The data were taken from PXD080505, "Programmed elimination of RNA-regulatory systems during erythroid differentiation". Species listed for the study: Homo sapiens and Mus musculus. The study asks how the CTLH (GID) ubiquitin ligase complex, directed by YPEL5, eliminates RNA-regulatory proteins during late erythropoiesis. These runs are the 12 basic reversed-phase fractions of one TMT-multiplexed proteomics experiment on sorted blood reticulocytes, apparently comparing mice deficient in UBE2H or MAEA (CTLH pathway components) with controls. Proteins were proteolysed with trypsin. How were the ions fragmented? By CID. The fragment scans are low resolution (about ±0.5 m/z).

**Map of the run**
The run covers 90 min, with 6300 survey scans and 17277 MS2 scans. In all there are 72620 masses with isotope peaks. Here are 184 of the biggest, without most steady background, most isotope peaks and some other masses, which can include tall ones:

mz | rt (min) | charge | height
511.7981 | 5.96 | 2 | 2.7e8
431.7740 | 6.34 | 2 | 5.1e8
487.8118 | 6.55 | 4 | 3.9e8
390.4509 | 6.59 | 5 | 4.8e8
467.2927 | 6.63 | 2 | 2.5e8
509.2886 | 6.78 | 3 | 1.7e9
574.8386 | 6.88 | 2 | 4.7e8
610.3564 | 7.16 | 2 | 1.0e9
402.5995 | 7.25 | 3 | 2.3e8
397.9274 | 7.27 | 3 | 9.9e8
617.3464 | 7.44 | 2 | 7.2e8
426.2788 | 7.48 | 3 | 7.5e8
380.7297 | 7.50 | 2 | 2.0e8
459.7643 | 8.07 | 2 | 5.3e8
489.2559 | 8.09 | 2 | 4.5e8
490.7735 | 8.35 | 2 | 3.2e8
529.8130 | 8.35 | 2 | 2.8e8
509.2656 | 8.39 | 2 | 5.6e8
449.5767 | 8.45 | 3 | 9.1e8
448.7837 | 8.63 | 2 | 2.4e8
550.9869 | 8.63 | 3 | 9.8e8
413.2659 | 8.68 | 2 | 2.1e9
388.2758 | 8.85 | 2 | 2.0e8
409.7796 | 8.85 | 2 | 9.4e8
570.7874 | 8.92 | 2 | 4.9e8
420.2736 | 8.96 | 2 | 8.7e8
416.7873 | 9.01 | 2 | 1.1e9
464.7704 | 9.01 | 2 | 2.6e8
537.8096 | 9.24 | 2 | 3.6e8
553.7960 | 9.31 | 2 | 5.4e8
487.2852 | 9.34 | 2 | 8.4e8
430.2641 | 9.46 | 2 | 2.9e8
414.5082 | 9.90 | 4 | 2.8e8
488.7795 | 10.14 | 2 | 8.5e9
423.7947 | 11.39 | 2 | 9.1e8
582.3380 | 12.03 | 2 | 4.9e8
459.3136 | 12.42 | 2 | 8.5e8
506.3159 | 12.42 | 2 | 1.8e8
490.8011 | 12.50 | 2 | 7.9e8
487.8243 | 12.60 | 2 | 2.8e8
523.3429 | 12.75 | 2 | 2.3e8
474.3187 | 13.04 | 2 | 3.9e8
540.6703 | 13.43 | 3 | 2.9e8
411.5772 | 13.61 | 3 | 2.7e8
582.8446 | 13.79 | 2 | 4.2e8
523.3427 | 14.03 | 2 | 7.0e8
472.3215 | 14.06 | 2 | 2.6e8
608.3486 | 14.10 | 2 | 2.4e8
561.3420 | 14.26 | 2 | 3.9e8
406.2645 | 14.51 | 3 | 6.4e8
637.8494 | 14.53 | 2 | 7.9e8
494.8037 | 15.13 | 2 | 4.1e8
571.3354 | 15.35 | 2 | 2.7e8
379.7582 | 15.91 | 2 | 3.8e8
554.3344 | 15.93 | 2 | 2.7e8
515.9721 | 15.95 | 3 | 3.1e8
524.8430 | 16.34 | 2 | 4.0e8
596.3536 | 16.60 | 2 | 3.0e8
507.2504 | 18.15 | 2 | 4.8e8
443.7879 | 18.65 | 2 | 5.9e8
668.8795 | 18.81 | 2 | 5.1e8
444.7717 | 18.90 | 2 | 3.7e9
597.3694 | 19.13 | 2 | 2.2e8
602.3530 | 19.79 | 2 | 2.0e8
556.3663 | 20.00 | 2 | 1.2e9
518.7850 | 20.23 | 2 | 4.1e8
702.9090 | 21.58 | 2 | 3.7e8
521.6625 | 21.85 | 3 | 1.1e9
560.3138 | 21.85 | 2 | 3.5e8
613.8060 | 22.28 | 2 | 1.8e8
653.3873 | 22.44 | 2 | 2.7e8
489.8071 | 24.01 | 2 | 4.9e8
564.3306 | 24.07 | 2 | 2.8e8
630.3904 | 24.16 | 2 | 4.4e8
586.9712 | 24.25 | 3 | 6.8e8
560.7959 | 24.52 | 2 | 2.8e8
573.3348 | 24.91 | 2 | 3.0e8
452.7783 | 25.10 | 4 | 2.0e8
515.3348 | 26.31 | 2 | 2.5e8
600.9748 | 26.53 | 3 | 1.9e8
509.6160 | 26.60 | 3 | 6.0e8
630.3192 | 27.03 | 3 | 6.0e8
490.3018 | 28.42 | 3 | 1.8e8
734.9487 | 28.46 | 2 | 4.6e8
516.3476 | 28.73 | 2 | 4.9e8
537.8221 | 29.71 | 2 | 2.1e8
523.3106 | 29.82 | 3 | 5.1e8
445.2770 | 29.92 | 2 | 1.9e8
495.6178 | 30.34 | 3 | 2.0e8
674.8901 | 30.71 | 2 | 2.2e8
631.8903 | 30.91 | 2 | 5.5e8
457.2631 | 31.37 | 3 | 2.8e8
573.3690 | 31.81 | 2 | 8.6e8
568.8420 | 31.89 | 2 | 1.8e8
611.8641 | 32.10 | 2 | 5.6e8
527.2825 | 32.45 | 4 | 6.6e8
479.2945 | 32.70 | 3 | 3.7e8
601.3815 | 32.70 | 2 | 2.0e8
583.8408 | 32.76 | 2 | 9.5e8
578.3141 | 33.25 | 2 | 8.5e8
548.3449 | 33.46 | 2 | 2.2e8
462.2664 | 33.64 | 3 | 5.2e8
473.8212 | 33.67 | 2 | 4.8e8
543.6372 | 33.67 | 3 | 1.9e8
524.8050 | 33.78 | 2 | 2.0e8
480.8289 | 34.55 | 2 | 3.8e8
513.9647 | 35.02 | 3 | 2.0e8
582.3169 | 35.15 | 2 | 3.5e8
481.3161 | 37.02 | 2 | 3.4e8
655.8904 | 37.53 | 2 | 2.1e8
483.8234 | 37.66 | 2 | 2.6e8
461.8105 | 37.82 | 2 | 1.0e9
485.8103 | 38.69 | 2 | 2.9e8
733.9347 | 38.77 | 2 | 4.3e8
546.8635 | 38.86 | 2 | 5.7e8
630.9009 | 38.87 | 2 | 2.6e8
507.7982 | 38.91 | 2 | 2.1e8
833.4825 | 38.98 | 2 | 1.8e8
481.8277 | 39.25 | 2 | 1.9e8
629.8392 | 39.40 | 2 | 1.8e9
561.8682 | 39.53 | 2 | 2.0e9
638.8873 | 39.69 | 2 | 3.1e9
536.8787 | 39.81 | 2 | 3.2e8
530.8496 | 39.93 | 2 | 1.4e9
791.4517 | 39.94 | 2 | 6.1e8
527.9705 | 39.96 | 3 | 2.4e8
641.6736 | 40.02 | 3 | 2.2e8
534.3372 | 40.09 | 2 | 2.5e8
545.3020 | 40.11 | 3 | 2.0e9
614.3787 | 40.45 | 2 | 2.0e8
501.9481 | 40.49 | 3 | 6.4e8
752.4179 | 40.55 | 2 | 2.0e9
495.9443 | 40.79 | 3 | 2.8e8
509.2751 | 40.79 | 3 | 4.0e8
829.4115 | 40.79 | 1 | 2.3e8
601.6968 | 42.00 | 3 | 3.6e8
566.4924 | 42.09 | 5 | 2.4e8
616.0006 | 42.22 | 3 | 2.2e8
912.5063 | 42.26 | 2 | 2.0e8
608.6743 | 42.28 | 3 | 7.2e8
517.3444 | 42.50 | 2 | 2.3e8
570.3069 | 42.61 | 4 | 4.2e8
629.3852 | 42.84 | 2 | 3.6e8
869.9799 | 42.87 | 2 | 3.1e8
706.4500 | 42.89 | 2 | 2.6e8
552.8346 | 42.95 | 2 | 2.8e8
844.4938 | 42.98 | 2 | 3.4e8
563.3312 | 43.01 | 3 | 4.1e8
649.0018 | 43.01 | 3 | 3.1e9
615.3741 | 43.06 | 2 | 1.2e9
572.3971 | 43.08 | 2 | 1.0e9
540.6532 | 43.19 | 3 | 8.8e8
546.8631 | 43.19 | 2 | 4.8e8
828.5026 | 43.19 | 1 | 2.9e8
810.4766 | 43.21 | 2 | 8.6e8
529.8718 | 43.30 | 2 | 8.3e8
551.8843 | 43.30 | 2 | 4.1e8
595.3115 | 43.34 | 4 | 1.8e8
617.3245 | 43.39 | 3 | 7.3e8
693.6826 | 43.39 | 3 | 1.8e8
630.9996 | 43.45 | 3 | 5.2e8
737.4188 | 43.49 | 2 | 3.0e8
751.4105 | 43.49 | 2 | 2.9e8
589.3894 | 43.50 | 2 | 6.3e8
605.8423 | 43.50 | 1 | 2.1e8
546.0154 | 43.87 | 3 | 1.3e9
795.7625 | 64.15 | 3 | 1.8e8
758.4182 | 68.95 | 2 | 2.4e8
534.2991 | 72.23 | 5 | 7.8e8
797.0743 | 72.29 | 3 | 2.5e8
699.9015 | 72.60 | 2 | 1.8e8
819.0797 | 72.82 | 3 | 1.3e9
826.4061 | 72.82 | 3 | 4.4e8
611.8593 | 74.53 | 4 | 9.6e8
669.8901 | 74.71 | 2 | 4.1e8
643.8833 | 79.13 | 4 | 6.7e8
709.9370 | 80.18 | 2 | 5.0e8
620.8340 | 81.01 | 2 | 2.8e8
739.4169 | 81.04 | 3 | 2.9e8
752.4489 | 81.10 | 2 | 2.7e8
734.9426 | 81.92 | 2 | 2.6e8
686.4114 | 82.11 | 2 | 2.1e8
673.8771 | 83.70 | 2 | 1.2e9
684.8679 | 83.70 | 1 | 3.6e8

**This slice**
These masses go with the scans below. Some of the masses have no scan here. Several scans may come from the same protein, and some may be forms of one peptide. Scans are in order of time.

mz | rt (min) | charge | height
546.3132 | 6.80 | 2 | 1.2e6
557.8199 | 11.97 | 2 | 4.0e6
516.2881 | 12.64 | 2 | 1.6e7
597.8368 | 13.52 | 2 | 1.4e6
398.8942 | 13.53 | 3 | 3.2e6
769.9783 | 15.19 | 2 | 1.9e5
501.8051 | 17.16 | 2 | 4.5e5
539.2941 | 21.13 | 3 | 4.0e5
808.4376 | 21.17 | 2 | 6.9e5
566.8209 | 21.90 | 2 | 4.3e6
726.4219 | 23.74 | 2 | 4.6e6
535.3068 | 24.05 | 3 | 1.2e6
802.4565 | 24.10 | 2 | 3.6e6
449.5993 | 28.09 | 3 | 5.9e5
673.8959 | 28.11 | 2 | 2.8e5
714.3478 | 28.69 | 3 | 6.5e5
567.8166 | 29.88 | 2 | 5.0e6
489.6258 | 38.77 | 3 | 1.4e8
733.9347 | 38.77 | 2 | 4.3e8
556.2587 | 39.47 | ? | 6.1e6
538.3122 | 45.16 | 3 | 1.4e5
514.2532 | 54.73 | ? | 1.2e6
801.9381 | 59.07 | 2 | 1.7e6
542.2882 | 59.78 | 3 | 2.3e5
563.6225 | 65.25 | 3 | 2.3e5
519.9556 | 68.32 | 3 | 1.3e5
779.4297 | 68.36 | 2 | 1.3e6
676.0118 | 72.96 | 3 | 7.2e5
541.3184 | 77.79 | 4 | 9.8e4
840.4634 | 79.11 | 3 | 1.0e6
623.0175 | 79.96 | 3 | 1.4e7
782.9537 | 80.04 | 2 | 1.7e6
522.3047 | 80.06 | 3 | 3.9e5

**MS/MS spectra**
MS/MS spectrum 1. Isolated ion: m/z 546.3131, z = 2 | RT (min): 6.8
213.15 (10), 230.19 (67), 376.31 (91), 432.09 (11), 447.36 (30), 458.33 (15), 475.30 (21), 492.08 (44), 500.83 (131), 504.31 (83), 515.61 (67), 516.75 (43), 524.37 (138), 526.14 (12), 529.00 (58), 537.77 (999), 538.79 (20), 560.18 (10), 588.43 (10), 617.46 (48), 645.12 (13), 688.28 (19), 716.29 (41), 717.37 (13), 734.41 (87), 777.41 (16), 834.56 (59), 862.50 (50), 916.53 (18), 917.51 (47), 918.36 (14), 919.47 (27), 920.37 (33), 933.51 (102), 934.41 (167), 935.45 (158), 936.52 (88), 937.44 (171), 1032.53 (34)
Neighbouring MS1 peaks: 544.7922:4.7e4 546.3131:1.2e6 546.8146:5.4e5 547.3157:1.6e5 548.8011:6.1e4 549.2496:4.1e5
Peptide: RTGC[+57.0215]IGAK[+229.1629] 0.99
Ions assigned: 376.31 [y1], 447.36 [y2], 504.31 [y3], 617.46 [y4], 834.56 [y6], 475.30 [b4], 716.29 [b7], 917.51 [y7-H2O], 230.19 [a2], 537.77 [prec-H2O^2], 717.37 [b7 isotope], 918.36 [y7-H2O isotope]

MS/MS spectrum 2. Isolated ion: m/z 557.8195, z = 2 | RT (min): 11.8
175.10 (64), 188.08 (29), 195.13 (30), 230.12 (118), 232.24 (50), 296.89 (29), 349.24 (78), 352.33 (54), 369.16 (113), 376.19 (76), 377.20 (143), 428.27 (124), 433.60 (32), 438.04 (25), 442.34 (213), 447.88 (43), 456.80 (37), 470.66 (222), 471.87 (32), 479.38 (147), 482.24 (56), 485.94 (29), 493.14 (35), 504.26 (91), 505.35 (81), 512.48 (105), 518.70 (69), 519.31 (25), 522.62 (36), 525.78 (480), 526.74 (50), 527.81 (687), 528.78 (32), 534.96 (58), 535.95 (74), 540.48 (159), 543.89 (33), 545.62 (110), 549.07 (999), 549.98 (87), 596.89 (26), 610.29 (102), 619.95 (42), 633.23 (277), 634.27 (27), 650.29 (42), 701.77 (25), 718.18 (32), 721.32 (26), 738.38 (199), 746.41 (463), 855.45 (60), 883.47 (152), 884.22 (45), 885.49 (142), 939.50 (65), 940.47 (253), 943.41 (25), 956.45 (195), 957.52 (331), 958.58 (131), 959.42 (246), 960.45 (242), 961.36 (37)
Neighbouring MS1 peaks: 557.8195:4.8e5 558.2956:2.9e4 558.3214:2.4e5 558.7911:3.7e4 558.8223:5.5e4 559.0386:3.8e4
Peptide: [+229.1629]-FQQLHGR 0.99
Ions assigned: 175.10 [y1], 232.24 [y2], 369.16 [y3], 482.24 [y4], 610.29 [y5], 738.38 [y6], 377.20 [b1], 633.23 [b3], 746.41 [b4], 883.47 [b5], 442.34 [b5^2], 940.47 [b6], 721.32 [y6-NH3], 349.24 [a1], 855.45 [a5], 549.07 [prec-H2O^2], 634.27 [b3 isotope]

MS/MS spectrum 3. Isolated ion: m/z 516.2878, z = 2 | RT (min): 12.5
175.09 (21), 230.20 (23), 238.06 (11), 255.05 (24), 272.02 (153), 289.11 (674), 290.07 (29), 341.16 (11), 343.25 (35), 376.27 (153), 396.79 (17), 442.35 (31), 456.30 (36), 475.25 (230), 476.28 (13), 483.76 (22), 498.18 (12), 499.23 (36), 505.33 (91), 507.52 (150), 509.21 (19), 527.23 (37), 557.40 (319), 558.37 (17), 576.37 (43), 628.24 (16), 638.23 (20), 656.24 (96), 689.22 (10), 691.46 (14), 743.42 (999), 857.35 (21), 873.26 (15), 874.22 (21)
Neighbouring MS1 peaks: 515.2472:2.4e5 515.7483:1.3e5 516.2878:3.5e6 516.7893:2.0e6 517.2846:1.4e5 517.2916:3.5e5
Peptide: [+229.1629]-LVDADNR 0.98
Ions assigned: 175.09 [y1], 289.11 [y2], 475.25 [y4], 343.25 [b1], 442.35 [b2], 557.40 [b3], 743.42 [b5], 857.35 [b6], 272.02 [y2-NH3], 507.52 [prec-H2O^2], 476.28 [y4 isotope], 558.37 [b3 isotope]

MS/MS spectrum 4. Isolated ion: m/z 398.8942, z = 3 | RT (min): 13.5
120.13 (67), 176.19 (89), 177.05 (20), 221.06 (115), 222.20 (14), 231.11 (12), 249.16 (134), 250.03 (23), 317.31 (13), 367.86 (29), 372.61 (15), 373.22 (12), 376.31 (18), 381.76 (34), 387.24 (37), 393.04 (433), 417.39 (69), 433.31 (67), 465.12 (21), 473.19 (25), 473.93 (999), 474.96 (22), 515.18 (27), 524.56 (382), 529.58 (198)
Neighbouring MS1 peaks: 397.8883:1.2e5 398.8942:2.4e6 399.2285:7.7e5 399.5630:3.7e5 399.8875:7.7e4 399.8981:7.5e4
Peptide: FTLRDEGK[+229.1629] 0.99
Ions assigned: 433.31 [y2], 417.39 [y5^2], 473.93 [y6^2], 524.56 [y7^2], 249.16 [b2], 381.76 [b6^2], 221.06 [a2], 393.04 [prec-H2O^3]

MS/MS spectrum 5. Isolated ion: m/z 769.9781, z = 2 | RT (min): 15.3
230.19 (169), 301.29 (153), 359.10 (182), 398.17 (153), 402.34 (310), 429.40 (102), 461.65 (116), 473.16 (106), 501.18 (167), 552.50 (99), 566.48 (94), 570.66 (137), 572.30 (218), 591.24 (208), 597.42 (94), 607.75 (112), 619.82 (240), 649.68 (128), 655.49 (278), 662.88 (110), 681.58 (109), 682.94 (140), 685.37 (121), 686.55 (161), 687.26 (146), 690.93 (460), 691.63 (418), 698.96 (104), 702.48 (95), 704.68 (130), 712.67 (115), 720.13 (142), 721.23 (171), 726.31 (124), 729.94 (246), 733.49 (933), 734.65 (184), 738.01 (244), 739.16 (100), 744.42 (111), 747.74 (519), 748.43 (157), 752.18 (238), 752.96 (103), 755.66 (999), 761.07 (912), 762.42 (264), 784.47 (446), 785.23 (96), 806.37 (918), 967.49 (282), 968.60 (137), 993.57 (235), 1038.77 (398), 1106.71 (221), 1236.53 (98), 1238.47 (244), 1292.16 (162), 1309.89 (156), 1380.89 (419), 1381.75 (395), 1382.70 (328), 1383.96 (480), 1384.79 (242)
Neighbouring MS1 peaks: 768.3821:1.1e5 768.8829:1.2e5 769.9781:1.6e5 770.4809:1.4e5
Peptide: [+229.1629]-ATVAPDK[+229.1629]K[+229.1629] and a sodium ion in place of a proton (+21.982 Da), position not fixed by the fragments 0.90
Ions assigned: 733.49 [y2], 967.49 [y4], 1038.77 [y5], 1238.47 [y7], 619.82 [y7^2], 301.29 [b1], 402.34 [b2], 501.18 [b3], 572.30 [b4], 806.37 [b6], 473.16 [a3], 761.07 [prec-H2O^2], 734.65 [y2 isotope], 968.60 [y4 isotope]

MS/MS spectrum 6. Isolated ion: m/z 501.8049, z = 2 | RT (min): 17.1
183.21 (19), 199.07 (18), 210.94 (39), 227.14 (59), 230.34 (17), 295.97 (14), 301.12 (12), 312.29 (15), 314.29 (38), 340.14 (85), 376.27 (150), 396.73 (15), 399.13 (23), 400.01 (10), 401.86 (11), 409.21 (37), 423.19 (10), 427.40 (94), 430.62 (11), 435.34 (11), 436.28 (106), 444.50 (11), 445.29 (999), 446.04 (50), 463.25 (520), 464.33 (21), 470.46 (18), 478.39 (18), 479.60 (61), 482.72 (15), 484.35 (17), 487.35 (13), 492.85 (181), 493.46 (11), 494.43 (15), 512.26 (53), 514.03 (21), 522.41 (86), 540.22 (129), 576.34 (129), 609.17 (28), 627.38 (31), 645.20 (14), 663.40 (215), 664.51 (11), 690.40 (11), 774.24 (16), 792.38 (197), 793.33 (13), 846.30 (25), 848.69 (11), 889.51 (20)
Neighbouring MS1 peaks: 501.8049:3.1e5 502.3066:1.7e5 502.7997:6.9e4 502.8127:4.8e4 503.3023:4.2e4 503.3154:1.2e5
Peptide: IPESLSK[+229.1629] 0.99
Ions assigned: 376.27 [y1], 463.25 [y2], 576.34 [y3], 663.40 [y4], 792.38 [y5], 340.14 [b3], 540.22 [b5], 627.38 [b6], 436.28 [y6-H2O^2], 409.21 [b4-H2O], 609.17 [b6-H2O], 399.13 [a4], 512.26 [a5], 445.29 [y6^2 or y2-H2O], 492.85 [prec-H2O^2], 464.33 [y2 isotope], 664.51 [y4 isotope], 793.33 [y5 isotope]

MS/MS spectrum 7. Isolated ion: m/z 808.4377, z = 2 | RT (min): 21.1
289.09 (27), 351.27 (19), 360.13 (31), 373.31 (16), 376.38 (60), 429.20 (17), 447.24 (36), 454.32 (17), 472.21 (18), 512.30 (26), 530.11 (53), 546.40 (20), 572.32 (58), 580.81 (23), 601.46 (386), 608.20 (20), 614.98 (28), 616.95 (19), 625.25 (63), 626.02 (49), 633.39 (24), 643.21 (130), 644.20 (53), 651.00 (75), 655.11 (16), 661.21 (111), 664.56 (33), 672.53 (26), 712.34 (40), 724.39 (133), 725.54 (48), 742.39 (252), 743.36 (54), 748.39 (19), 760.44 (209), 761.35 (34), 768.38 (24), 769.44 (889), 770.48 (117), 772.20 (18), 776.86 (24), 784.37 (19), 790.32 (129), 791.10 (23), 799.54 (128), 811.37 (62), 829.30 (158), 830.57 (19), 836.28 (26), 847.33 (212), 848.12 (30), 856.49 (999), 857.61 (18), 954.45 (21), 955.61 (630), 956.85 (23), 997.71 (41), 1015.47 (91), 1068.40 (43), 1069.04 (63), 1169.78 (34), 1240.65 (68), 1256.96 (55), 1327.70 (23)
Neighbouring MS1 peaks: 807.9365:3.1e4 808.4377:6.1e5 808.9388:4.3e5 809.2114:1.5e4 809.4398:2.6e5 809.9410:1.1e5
Peptide: C[+57.0215]QASTIVSPAPGAK[+229.1629] 0.99
Ions assigned: 376.38 [y1], 601.46 [y4], 672.53 [y5], 769.44 [y6], 856.49 [y7], 955.61 [y8], 1256.96 [y11], 1327.70 [y12], 664.56 [y12^2], 289.09 [b2], 360.13 [b3], 661.21 [b6], 760.44 [b7], 847.33 [b8], 1015.47 [b10], 1240.65 [b13], 530.11 [b5-H2O], 643.21 [b6-H2O], 742.39 [b7-H2O], 829.30 [b8-H2O], 633.39 [a6], 799.54 [prec-H2O^2], 761.35 [b7 isotope], 770.48 [y6 isotope], 857.61 [y7 isotope]

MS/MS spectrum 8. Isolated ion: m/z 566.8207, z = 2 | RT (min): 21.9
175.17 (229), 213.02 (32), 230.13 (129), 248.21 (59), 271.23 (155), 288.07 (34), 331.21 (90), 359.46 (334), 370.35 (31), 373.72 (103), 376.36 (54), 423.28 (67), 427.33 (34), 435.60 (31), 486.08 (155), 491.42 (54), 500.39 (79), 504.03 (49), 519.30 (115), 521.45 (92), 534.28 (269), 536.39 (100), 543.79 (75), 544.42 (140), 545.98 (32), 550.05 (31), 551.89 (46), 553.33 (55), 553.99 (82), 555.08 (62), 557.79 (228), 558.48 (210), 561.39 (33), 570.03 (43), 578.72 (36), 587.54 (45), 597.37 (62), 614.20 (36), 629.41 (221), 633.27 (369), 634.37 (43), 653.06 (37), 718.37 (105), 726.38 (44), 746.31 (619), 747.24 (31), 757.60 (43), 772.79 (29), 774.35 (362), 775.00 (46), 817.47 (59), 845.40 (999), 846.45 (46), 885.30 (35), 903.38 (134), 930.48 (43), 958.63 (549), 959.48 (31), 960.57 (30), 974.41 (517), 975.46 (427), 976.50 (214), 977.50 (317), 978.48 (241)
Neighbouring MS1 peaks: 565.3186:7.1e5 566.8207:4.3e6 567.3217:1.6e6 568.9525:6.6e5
Peptide: [+229.1629]-EC[+57.0215]NIVIR 0.99
Ions assigned: 175.17 [y1], 288.07 [y2], 500.39 [y4], 774.35 [y6], 359.46 [b1], 519.30 [b2], 633.27 [b3], 746.31 [b4], 845.40 [b5], 958.63 [b6], 271.23 [y2-NH3], 370.35 [y3-NH3], 597.37 [y5-NH3], 331.21 [a1], 718.37 [a4], 817.47 [a5], 557.79 [prec-H2O^2], 634.37 [b3 isotope], 747.24 [b4 isotope], 846.45 [b5 isotope], 959.48 [b6 isotope]

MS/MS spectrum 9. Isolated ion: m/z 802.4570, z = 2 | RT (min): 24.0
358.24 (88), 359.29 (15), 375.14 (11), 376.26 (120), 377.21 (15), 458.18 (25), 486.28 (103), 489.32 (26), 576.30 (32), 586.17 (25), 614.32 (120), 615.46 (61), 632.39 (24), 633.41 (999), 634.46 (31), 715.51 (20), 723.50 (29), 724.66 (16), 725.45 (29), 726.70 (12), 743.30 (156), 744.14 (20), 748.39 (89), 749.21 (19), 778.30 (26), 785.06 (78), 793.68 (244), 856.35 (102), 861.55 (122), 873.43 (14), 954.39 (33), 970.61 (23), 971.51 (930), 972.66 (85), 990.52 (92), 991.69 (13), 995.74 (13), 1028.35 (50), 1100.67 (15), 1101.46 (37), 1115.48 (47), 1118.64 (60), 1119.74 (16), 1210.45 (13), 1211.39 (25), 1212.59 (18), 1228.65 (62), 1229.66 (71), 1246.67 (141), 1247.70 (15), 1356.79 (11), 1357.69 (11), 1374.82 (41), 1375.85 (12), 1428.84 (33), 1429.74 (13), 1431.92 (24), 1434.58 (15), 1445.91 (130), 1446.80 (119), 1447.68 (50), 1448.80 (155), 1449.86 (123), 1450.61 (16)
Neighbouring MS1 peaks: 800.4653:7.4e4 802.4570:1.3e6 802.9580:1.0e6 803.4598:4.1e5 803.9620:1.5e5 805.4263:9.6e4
Peptide: [+229.1629]-QQQELDGSLK[+229.1629] 0.99
Ions assigned: 376.26 [y1], 489.32 [y2], 576.30 [y3], 633.41 [y4], 748.39 [y5], 861.55 [y6], 990.52 [y7], 1118.64 [y8], 1246.67 [y9], 358.24 [b1], 486.28 [b2], 614.32 [b3], 743.30 [b4], 856.35 [b5], 971.51 [b6], 1115.48 [b8], 1229.66 [y9-NH3], 725.45 [b4-H2O], 954.39 [b6-NH3], 458.18 [a2], 793.68 [prec-H2O^2], 377.21 [y1 isotope], 634.46 [y4 isotope], 744.14 [b4 isotope], 749.21 [y5 isotope], 972.66 [b6 isotope], 991.69 [y7 isotope], 1119.74 [y8 isotope], 1247.70 [y9 isotope]

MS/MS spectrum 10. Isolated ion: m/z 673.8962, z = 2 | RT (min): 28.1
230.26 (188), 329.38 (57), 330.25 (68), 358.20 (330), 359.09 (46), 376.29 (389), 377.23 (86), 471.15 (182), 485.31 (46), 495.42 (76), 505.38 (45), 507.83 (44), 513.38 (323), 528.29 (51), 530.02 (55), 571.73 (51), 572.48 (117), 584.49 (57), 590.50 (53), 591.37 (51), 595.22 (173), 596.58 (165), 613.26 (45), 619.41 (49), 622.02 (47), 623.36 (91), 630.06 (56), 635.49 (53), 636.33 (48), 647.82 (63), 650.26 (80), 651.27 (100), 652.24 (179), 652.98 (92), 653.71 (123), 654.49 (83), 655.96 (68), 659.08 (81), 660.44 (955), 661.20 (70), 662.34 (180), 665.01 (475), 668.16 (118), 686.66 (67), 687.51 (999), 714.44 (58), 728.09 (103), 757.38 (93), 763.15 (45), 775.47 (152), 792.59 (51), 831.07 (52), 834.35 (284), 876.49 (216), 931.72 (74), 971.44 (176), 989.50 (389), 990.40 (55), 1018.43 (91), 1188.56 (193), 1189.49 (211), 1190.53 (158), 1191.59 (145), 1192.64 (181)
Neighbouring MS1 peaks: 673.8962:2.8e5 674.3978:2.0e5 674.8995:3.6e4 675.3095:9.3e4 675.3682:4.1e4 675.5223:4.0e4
Peptide: [+229.1629]-QLTDFHK[+229.1629] 0.99
Ions assigned: 376.29 [y1], 513.38 [y2], 660.44 [y3], 775.47 [y4], 876.49 [y5], 989.50 [y6], 358.20 [b1], 471.15 [b2], 572.48 [b3], 687.51 [b4], 834.35 [b5], 971.44 [b6], 757.38 [y4-H2O], 330.25 [a1], 665.01 [prec-H2O^2], 359.09 [b1 isotope], 377.23 [y1 isotope], 990.40 [y6 isotope]

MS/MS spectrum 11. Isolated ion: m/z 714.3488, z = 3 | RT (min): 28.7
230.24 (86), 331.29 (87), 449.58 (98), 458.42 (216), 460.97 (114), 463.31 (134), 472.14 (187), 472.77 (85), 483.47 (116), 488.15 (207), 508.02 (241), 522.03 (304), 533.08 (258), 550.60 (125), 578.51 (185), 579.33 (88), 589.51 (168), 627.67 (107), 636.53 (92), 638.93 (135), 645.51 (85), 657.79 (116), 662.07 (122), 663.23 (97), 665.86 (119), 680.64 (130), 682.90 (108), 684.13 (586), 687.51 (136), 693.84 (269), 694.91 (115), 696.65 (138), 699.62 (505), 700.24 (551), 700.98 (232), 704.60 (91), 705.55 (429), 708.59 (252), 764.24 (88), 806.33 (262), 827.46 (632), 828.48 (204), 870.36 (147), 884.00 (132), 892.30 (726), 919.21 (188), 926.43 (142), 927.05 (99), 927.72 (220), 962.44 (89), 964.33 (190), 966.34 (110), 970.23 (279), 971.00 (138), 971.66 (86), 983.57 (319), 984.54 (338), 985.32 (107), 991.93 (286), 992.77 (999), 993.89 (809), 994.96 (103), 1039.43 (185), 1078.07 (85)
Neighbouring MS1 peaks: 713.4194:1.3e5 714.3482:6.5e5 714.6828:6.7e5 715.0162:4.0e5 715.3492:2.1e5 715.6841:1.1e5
Peptide: unknown

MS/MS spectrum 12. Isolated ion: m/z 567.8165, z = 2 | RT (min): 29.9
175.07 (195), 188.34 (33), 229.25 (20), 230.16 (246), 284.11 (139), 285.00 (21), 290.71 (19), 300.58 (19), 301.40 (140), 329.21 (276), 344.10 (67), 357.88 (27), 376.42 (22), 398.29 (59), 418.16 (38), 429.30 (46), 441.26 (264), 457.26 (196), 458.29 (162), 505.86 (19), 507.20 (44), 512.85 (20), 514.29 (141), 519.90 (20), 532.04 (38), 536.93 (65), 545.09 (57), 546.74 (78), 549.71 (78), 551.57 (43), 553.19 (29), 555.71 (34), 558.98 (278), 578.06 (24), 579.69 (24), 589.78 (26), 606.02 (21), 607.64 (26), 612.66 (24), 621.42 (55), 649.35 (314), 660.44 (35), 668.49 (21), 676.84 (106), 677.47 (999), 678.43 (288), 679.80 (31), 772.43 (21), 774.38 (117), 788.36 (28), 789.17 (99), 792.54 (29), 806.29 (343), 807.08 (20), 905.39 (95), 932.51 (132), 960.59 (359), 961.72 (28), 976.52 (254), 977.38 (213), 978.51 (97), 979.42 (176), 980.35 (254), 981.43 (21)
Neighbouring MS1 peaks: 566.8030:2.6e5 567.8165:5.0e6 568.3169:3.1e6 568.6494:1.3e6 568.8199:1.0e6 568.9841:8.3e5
Peptide: [+229.1629]-VQGYPWR 0.99
Ions assigned: 175.07 [y1], 621.42 [y4], 806.29 [y6], 329.21 [b1], 457.26 [b2], 514.29 [b3], 677.47 [b4], 774.38 [b5], 960.59 [b6], 344.10 [y2-NH3], 441.26 [y3-NH3], 788.36 [y6-H2O], 429.30 [a2], 649.35 [a4], 932.51 [a6], 558.98 [prec-H2O^2], 961.72 [b6 isotope]

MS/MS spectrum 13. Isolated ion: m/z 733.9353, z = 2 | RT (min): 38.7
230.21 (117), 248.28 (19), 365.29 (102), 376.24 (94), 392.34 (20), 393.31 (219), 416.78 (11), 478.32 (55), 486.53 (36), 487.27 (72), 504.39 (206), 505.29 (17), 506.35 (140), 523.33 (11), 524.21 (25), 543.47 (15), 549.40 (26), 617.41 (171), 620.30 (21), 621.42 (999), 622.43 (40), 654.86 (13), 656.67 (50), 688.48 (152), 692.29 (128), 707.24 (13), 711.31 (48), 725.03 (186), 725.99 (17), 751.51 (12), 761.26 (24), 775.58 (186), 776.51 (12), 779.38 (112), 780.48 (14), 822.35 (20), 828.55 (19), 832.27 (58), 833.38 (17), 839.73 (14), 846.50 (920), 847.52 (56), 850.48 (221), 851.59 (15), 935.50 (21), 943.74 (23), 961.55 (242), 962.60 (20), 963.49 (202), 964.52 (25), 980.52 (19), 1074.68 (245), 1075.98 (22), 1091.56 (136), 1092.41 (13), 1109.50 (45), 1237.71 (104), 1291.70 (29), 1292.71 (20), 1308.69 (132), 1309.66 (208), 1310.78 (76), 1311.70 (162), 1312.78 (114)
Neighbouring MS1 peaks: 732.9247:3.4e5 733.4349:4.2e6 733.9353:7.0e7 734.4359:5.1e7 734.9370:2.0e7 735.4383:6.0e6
Peptide: [+229.1629]-TGDIYAIQK[+229.1629] 0.99
Ions assigned: 376.24 [y1], 504.39 [y2], 617.41 [y3], 688.48 [y4], 779.38 [b5], 850.48 [b6], 963.49 [b7], 1091.56 [b8], 487.27 [y2-NH3], 761.26 [b5-H2O], 822.35 [a6], 935.50 [a7], 725.03 [prec-H2O^2], 505.29 [y2 isotope], 780.48 [b5 isotope], 1092.41 [b8 isotope]

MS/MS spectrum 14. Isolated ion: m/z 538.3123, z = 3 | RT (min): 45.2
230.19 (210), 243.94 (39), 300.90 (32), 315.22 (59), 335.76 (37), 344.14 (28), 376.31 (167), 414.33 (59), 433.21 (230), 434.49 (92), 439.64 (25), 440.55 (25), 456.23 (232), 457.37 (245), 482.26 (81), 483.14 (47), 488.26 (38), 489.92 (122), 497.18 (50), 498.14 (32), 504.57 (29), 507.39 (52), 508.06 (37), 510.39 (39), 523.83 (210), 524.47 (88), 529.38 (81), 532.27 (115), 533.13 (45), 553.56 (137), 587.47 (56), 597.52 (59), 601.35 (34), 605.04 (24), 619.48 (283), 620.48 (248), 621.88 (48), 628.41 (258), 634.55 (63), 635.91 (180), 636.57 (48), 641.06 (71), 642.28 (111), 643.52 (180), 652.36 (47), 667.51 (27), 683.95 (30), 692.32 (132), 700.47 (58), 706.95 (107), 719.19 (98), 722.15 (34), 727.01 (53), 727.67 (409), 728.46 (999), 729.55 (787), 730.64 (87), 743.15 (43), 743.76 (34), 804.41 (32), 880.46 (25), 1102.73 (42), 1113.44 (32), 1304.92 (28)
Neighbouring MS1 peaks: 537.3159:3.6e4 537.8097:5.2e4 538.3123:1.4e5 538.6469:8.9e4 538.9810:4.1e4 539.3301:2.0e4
Peptide: [+229.1629]-M[+15.9949]ENIFLLMK[+229.1629] 0.30
Ions assigned: 376.31 [y1], 507.39 [y2]

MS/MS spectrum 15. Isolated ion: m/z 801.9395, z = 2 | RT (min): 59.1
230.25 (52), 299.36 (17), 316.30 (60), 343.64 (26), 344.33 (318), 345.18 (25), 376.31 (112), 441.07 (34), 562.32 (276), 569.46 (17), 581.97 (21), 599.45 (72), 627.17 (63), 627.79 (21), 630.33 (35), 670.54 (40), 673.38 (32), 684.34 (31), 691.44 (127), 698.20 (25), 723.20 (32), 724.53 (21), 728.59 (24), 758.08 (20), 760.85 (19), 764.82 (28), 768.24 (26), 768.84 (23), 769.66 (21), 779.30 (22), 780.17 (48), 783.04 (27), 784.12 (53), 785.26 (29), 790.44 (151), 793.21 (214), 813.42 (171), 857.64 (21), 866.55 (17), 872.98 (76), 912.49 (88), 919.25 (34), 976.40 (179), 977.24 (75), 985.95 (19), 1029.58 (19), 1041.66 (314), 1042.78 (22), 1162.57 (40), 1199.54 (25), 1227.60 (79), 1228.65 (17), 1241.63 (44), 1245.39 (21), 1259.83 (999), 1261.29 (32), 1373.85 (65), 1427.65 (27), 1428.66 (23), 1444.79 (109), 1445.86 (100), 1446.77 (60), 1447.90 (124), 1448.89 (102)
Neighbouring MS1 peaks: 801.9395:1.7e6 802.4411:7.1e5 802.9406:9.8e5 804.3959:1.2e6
Peptide: [+229.1629]-NPWGEVEWK[+229.1629] 0.99
Ions assigned: 376.31 [y1], 562.32 [y2], 691.44 [y3], 790.44 [y4], 976.40 [y6], 1162.57 [y7], 581.97 [y7^2], 1259.83 [y8], 630.33 [y8^2], 344.33 [b1], 684.34 [b4], 813.42 [b5], 912.49 [b6], 1041.66 [b7], 1227.60 [b8], 673.38 [y3-H2O], 1241.63 [y8-H2O], 316.30 [a1], 599.45 [a3], 793.21 [prec-H2O^2], 977.24 [y6 isotope], 1042.78 [b7 isotope], 1228.65 [b8 isotope]

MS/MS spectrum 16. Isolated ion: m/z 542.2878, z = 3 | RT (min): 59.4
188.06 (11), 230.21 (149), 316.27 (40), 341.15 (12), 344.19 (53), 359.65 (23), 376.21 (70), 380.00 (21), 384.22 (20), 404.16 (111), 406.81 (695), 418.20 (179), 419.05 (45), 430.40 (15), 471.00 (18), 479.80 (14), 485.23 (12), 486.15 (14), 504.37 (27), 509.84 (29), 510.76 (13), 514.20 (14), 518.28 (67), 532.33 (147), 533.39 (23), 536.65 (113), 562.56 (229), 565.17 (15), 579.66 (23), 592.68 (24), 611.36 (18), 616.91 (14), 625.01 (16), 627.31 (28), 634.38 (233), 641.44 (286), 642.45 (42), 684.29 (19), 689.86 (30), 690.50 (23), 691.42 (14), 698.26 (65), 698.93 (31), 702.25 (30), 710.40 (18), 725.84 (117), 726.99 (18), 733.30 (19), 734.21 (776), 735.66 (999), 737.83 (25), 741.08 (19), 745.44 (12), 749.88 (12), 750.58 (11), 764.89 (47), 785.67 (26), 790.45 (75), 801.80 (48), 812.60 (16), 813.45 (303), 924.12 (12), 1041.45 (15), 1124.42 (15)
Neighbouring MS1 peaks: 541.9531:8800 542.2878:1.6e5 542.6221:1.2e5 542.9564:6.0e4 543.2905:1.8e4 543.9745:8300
Compared with scan 15, the neutral mass is about 21.98 Da heavier. The peaks in common include that scan's b1, b5, y1 and y2. Moved by the same mass, divided by the ion's charge: scan 15's y7^2 to 592.68, y8^2 to 641.44.
Peptide: [+229.1629]-NPWGEVEWK[+229.1629] plus a sodium ion in place of a proton (+21.982 Da), site not determined 0.90
Ions assigned: 376.21 [y1], 562.56 [y2], 406.81 [y4^2], 592.68 [y7^2], 641.44 [y8^2], 344.19 [b1], 627.31 [b3], 813.45 [b5], 532.33 [b7^2], 316.27 [a1], 536.65 [prec-H2O^3]

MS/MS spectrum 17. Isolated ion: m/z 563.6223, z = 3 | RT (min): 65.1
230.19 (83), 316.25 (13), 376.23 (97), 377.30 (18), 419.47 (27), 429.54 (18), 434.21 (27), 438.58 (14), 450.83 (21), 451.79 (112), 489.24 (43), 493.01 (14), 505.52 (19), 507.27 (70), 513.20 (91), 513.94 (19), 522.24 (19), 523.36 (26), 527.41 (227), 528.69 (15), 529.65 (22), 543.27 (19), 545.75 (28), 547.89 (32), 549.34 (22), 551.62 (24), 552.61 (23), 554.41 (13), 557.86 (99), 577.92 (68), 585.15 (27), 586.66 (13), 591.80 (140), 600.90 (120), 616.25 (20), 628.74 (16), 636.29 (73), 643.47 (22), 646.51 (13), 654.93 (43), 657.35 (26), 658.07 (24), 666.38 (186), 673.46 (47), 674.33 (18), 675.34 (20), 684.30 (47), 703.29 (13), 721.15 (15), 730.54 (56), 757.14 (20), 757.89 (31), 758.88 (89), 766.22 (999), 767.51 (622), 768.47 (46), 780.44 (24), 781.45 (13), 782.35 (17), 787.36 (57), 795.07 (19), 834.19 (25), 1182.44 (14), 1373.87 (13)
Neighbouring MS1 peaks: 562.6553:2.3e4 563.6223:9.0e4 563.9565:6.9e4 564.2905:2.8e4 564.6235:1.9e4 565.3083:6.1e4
Peptide: [+229.1629]-NLQMWEEMK[+229.1629] + a sodium ion in place of a proton (+21.982 Da) (site open) 0.40
Ions assigned: 376.23 [y1], 507.27 [y2], 636.29 [y3], 787.36 [y4], 673.46 [y8^2], 585.15 [b3], 451.79 [b5^2], 527.41 [b6^2], 591.80 [b7^2], 657.35 [b8^2], 489.24 [y2-H2O], 557.86 [prec-H2O^3], 377.30 [y1 isotope]

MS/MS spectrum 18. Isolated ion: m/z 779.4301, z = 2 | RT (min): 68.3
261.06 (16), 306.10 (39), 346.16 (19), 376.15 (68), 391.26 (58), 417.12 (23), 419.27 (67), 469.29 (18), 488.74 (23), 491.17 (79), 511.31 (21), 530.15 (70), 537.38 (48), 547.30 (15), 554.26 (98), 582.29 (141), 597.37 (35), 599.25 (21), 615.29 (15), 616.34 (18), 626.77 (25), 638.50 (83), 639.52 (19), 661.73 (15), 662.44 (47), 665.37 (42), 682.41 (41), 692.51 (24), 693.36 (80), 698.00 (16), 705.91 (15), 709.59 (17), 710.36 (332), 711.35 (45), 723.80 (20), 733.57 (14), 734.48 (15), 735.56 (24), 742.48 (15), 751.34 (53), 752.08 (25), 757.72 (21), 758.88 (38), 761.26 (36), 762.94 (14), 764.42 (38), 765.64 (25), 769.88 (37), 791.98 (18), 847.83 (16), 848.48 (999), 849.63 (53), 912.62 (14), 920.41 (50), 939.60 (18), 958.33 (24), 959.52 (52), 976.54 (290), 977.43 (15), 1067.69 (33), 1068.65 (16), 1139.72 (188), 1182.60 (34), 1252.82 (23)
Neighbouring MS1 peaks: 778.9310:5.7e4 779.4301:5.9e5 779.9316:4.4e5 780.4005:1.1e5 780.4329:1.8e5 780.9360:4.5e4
Peptide: YAALYQPLFDK[+229.1629] 0.99
Ions assigned: 376.15 [y1], 491.17 [y2], 638.50 [y3], 751.34 [y4], 848.48 [y5], 976.54 [y6], 488.74 [y6^2], 1139.72 [y7], 1252.82 [y8], 662.44 [y9^2], 306.10 [b3], 419.27 [b4], 582.29 [b5], 710.36 [b6], 920.41 [b8], 1067.69 [b9], 1182.60 [b10], 959.52 [y6-NH3], 693.36 [b6-NH3], 391.26 [a4], 554.26 [a5], 682.41 [a6], 639.52 [y3 isotope], 711.35 [b6 isotope], 849.63 [y5 isotope], 977.43 [y6 isotope], 1068.65 [b9 isotope]

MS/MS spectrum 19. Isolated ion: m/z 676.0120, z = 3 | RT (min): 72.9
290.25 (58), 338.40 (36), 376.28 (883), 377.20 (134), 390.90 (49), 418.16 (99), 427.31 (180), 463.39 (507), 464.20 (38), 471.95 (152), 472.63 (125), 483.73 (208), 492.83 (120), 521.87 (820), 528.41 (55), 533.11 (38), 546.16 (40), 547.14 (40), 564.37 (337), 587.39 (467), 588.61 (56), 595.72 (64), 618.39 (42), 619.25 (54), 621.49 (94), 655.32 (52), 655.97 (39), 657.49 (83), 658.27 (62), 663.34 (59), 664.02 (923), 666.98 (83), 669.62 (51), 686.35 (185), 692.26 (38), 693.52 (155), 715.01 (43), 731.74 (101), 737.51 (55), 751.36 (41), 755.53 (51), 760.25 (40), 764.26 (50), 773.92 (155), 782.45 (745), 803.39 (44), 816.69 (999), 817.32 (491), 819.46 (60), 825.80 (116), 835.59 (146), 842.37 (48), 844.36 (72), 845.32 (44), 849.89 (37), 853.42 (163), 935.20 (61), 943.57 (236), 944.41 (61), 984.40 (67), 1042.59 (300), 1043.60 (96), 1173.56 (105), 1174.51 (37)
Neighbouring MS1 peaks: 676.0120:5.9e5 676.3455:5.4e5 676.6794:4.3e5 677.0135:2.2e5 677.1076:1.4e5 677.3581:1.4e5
Peptide: [+229.1629]-WMAPEVVMC[+57.0215]ETSK[+229.1629] 0.99
Ions assigned: 376.28 [y1], 463.39 [y2], 564.37 [y3], 693.52 [y4], 853.42 [y5], 427.31 [y5^2], 984.40 [y6], 492.83 [y6^2], 618.39 [b3], 844.36 [b5], 943.57 [b6], 472.63 [b6^2], 1042.59 [b7], 521.87 [b7^2], 1173.56 [b8], 587.39 [b8^2], 782.45 [b11^2], 825.80 [b12^2], 483.73 [y6-H2O^2], 377.20 [y1 isotope], 464.20 [y2 isotope], 845.32 [b5 isotope], 944.41 [b6 isotope], 1043.60 [b7 isotope], 1174.51 [b8 isotope]

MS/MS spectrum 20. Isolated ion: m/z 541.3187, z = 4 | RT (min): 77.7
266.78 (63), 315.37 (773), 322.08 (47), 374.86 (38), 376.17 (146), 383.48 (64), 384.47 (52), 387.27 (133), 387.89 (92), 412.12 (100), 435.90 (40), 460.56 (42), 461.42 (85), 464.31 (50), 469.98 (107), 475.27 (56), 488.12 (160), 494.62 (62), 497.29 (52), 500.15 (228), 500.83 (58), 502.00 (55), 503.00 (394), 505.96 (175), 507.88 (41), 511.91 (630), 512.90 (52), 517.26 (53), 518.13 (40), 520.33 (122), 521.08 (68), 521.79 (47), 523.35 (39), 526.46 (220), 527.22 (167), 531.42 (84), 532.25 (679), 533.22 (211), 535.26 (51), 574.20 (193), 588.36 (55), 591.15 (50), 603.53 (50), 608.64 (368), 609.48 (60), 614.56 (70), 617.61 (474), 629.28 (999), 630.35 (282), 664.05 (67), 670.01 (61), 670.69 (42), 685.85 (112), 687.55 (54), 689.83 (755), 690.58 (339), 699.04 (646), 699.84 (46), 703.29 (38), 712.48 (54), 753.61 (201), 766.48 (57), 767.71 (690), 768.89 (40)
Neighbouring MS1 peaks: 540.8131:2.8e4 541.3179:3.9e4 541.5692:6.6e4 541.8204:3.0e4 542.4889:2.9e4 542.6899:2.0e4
Peptide: [+229.1629]-K[+229.1629]ADFILSYHPPIFR 0.99
Ions assigned: 322.08 [y2], 532.25 [y4], 629.28 [y5], 315.37 [y5^2], 766.48 [y6], 387.27 [b3^2], 574.20 [b6^2], 617.61 [b7^2], 699.04 [b8^2], 767.71 [b9^2], 533.22 [y4 isotope], 630.35 [y5 isotope]

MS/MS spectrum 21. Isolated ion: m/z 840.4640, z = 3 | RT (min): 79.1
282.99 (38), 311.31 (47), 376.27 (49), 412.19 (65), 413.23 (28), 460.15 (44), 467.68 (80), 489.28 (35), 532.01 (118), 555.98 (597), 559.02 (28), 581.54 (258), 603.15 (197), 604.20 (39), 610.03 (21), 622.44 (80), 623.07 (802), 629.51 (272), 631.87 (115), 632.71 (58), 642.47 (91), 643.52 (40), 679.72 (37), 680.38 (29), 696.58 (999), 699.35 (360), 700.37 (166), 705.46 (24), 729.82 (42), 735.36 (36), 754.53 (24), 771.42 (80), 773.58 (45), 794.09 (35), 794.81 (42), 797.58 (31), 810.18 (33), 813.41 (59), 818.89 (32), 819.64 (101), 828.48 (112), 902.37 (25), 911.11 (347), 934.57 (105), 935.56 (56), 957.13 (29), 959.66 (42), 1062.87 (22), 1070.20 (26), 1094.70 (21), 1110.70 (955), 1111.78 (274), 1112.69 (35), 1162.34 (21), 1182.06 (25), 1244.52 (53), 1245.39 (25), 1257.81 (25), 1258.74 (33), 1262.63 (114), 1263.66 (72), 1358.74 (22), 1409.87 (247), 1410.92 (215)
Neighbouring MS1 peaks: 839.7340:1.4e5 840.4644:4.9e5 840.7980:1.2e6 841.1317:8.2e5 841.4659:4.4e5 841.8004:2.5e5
Peptide: [+229.1629]-NMQPAYQVTFPGQEPILK[+229.1629] 0.99
Ions assigned: 376.27 [y1], 489.28 [y2], 699.35 [y4], 828.48 [y5], 1110.70 [y8], 555.98 [y8^2], 1257.81 [y9], 629.51 [y9^2], 1358.74 [y10], 603.15 [b3], 771.42 [b5], 934.57 [b6], 532.01 [b7^2], 581.54 [b8^2], 1262.63 [b9], 631.87 [b9^2], 1409.87 [b10], 705.46 [b10^2], 623.07 [b9-H2O^2], 696.58 [b10-H2O^2], 604.20 [b3 isotope], 935.56 [b6 isotope], 1111.78 [y8 isotope], 1263.66 [b9 isotope], 1410.92 [b10 isotope]

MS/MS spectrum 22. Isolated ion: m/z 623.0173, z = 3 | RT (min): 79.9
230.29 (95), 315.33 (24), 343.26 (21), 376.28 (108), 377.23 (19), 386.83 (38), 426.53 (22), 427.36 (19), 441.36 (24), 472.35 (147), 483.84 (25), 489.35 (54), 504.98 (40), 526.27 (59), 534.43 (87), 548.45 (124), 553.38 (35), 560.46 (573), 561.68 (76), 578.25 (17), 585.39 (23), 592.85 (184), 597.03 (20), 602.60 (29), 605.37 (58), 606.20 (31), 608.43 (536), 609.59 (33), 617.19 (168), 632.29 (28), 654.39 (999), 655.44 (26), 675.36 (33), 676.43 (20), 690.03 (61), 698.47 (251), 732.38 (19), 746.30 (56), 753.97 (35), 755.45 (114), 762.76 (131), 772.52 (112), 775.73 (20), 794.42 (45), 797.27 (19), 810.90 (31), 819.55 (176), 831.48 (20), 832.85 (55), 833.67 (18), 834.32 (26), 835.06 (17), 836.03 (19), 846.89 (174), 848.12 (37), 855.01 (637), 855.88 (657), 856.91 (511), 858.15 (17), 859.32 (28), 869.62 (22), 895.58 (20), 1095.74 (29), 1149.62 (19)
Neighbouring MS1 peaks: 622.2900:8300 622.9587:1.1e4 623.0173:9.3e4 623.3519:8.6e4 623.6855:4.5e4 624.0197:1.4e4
Peptide: none found

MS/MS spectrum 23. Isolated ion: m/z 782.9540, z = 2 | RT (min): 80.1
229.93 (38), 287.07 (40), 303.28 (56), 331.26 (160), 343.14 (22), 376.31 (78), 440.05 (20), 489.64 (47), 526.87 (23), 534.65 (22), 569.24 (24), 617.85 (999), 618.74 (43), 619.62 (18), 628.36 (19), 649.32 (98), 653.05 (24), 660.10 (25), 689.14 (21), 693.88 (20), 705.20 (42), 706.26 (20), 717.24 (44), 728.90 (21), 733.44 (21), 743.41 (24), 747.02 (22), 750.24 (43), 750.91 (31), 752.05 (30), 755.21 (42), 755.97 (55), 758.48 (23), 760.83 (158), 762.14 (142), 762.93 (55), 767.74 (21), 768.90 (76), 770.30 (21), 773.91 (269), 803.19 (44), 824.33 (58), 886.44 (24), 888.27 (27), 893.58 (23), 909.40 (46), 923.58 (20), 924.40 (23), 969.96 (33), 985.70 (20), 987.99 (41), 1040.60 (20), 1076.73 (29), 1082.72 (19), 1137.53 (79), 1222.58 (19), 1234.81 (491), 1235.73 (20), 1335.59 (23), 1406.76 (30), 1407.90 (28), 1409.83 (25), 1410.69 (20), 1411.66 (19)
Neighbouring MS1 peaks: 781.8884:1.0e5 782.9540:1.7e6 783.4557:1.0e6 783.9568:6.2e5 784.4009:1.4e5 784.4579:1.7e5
Peptide: [+229.1629]-TPPMFLC[+57.0215]IK[+229.1629] 0.99
Ions assigned: 376.31 [y1], 649.32 [y3], 762.14 [y4], 909.40 [y5], 1137.53 [y7], 1234.81 [y8], 617.85 [y8^2], 331.26 [b1], 303.28 [a1], 773.91 [prec-H2O^2], 1235.73 [y8 isotope]

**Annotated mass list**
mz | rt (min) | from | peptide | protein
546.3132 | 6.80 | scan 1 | RTGC[+57.0215]IGAK[+229.1629] | Rpl11
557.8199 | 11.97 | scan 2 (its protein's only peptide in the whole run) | [+229.1629]-FQQLHGR | Uba7 (rests on one peptide)
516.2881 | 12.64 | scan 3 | [+229.1629]-LVDADNR | Eif2d
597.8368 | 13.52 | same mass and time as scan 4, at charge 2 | FTLRDEGK[+229.1629] | Gspt1 (or a close relative)
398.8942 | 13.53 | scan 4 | FTLRDEGK[+229.1629] | Gspt1 (or a close relative)
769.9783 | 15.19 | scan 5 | [+229.1629]-ATVAPDK[+229.1629]K[+229.1629] with a sodium ion in place of a proton (+21.982 Da) (unlocalised) | Eprs1
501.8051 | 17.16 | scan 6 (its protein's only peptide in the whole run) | IPESLSK[+229.1629] | Eif2ak1 (rests on one peptide)
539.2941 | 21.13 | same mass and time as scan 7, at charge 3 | C[+57.0215]QASTIVSPAPGAK[+229.1629] | Eif2d
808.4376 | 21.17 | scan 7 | C[+57.0215]QASTIVSPAPGAK[+229.1629] | Eif2d
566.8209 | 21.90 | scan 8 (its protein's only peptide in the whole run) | [+229.1629]-EC[+57.0215]NIVIR | Ifih1 (rests on one peptide)
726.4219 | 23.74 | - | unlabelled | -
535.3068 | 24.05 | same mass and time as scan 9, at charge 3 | [+229.1629]-QQQELDGSLK[+229.1629] | Slk
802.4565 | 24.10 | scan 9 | [+229.1629]-QQQELDGSLK[+229.1629] | Slk
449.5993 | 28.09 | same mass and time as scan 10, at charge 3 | [+229.1629]-QLTDFHK[+229.1629] | Tnpo3
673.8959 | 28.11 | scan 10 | [+229.1629]-QLTDFHK[+229.1629] | Tnpo3
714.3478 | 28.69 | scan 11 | unlabelled | -
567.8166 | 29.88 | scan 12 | [+229.1629]-VQGYPWR | Ncoa7
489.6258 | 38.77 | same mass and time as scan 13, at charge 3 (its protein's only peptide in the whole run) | [+229.1629]-TGDIYAIQK[+229.1629] | CDH19 (rests on one peptide)
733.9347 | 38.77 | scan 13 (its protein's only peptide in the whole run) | [+229.1629]-TGDIYAIQK[+229.1629] | CDH19 (rests on one peptide)
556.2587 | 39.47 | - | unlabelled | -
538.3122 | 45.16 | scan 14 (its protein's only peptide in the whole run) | [+229.1629]-M[+15.9949]ENIFLLMK[+229.1629] (only a guess) | Spata31e2, if the peptide is right (rests on one peptide)
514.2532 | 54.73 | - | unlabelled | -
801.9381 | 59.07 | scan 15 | [+229.1629]-NPWGEVEWK[+229.1629] | Capn1
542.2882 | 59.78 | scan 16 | [+229.1629]-NPWGEVEWK[+229.1629], carrying a sodium ion in place of a proton (+21.982 Da) at an undetermined site | Capn1
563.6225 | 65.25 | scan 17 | [+229.1629]-NLQMWEEMK[+229.1629] with a sodium ion in place of a proton (+21.982 Da); the site is not settled (only a guess) | Eprs1, if the peptide is right
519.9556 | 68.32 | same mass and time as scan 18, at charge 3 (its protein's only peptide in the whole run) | YAALYQPLFDK[+229.1629] | Nap1l4 (rests on one peptide)
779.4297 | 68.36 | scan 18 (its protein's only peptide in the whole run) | YAALYQPLFDK[+229.1629] | Nap1l4 (rests on one peptide)
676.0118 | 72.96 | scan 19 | [+229.1629]-WMAPEVVMC[+57.0215]ETSK[+229.1629] | Slk
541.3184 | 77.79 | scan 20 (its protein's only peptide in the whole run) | [+229.1629]-K[+229.1629]ADFILSYHPPIFR | Nif3l1 (rests on one peptide)
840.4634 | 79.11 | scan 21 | [+229.1629]-NMQPAYQVTFPGQEPILK[+229.1629] | Eif2d
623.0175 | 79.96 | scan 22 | unlabelled | -
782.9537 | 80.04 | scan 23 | [+229.1629]-TPPMFLC[+57.0215]IK[+229.1629] | Ncoa7
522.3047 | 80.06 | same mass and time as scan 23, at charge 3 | [+229.1629]-TPPMFLC[+57.0215]IK[+229.1629] | Ncoa7

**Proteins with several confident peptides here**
- Scans 3, 7 and 21: 3 peptides of Eukaryotic translation initiation factor 2D (Eif2d, Q61211). These scans cover residues 411-417, 454-471 and 515-528 of its 570 residues.
- Scans 9 and 19: 2 peptides of STE20-like serine/threonine-protein kinase (Slk, O54988). These scans cover residues 196-208 and 965-974 of its 1233 residues.
- Scans 12 and 23: 2 peptides of Nuclear receptor coactivator 7 (Ncoa7, Q6DFV7). These scans cover residues 653-661 and 800-806 of its 943 residues.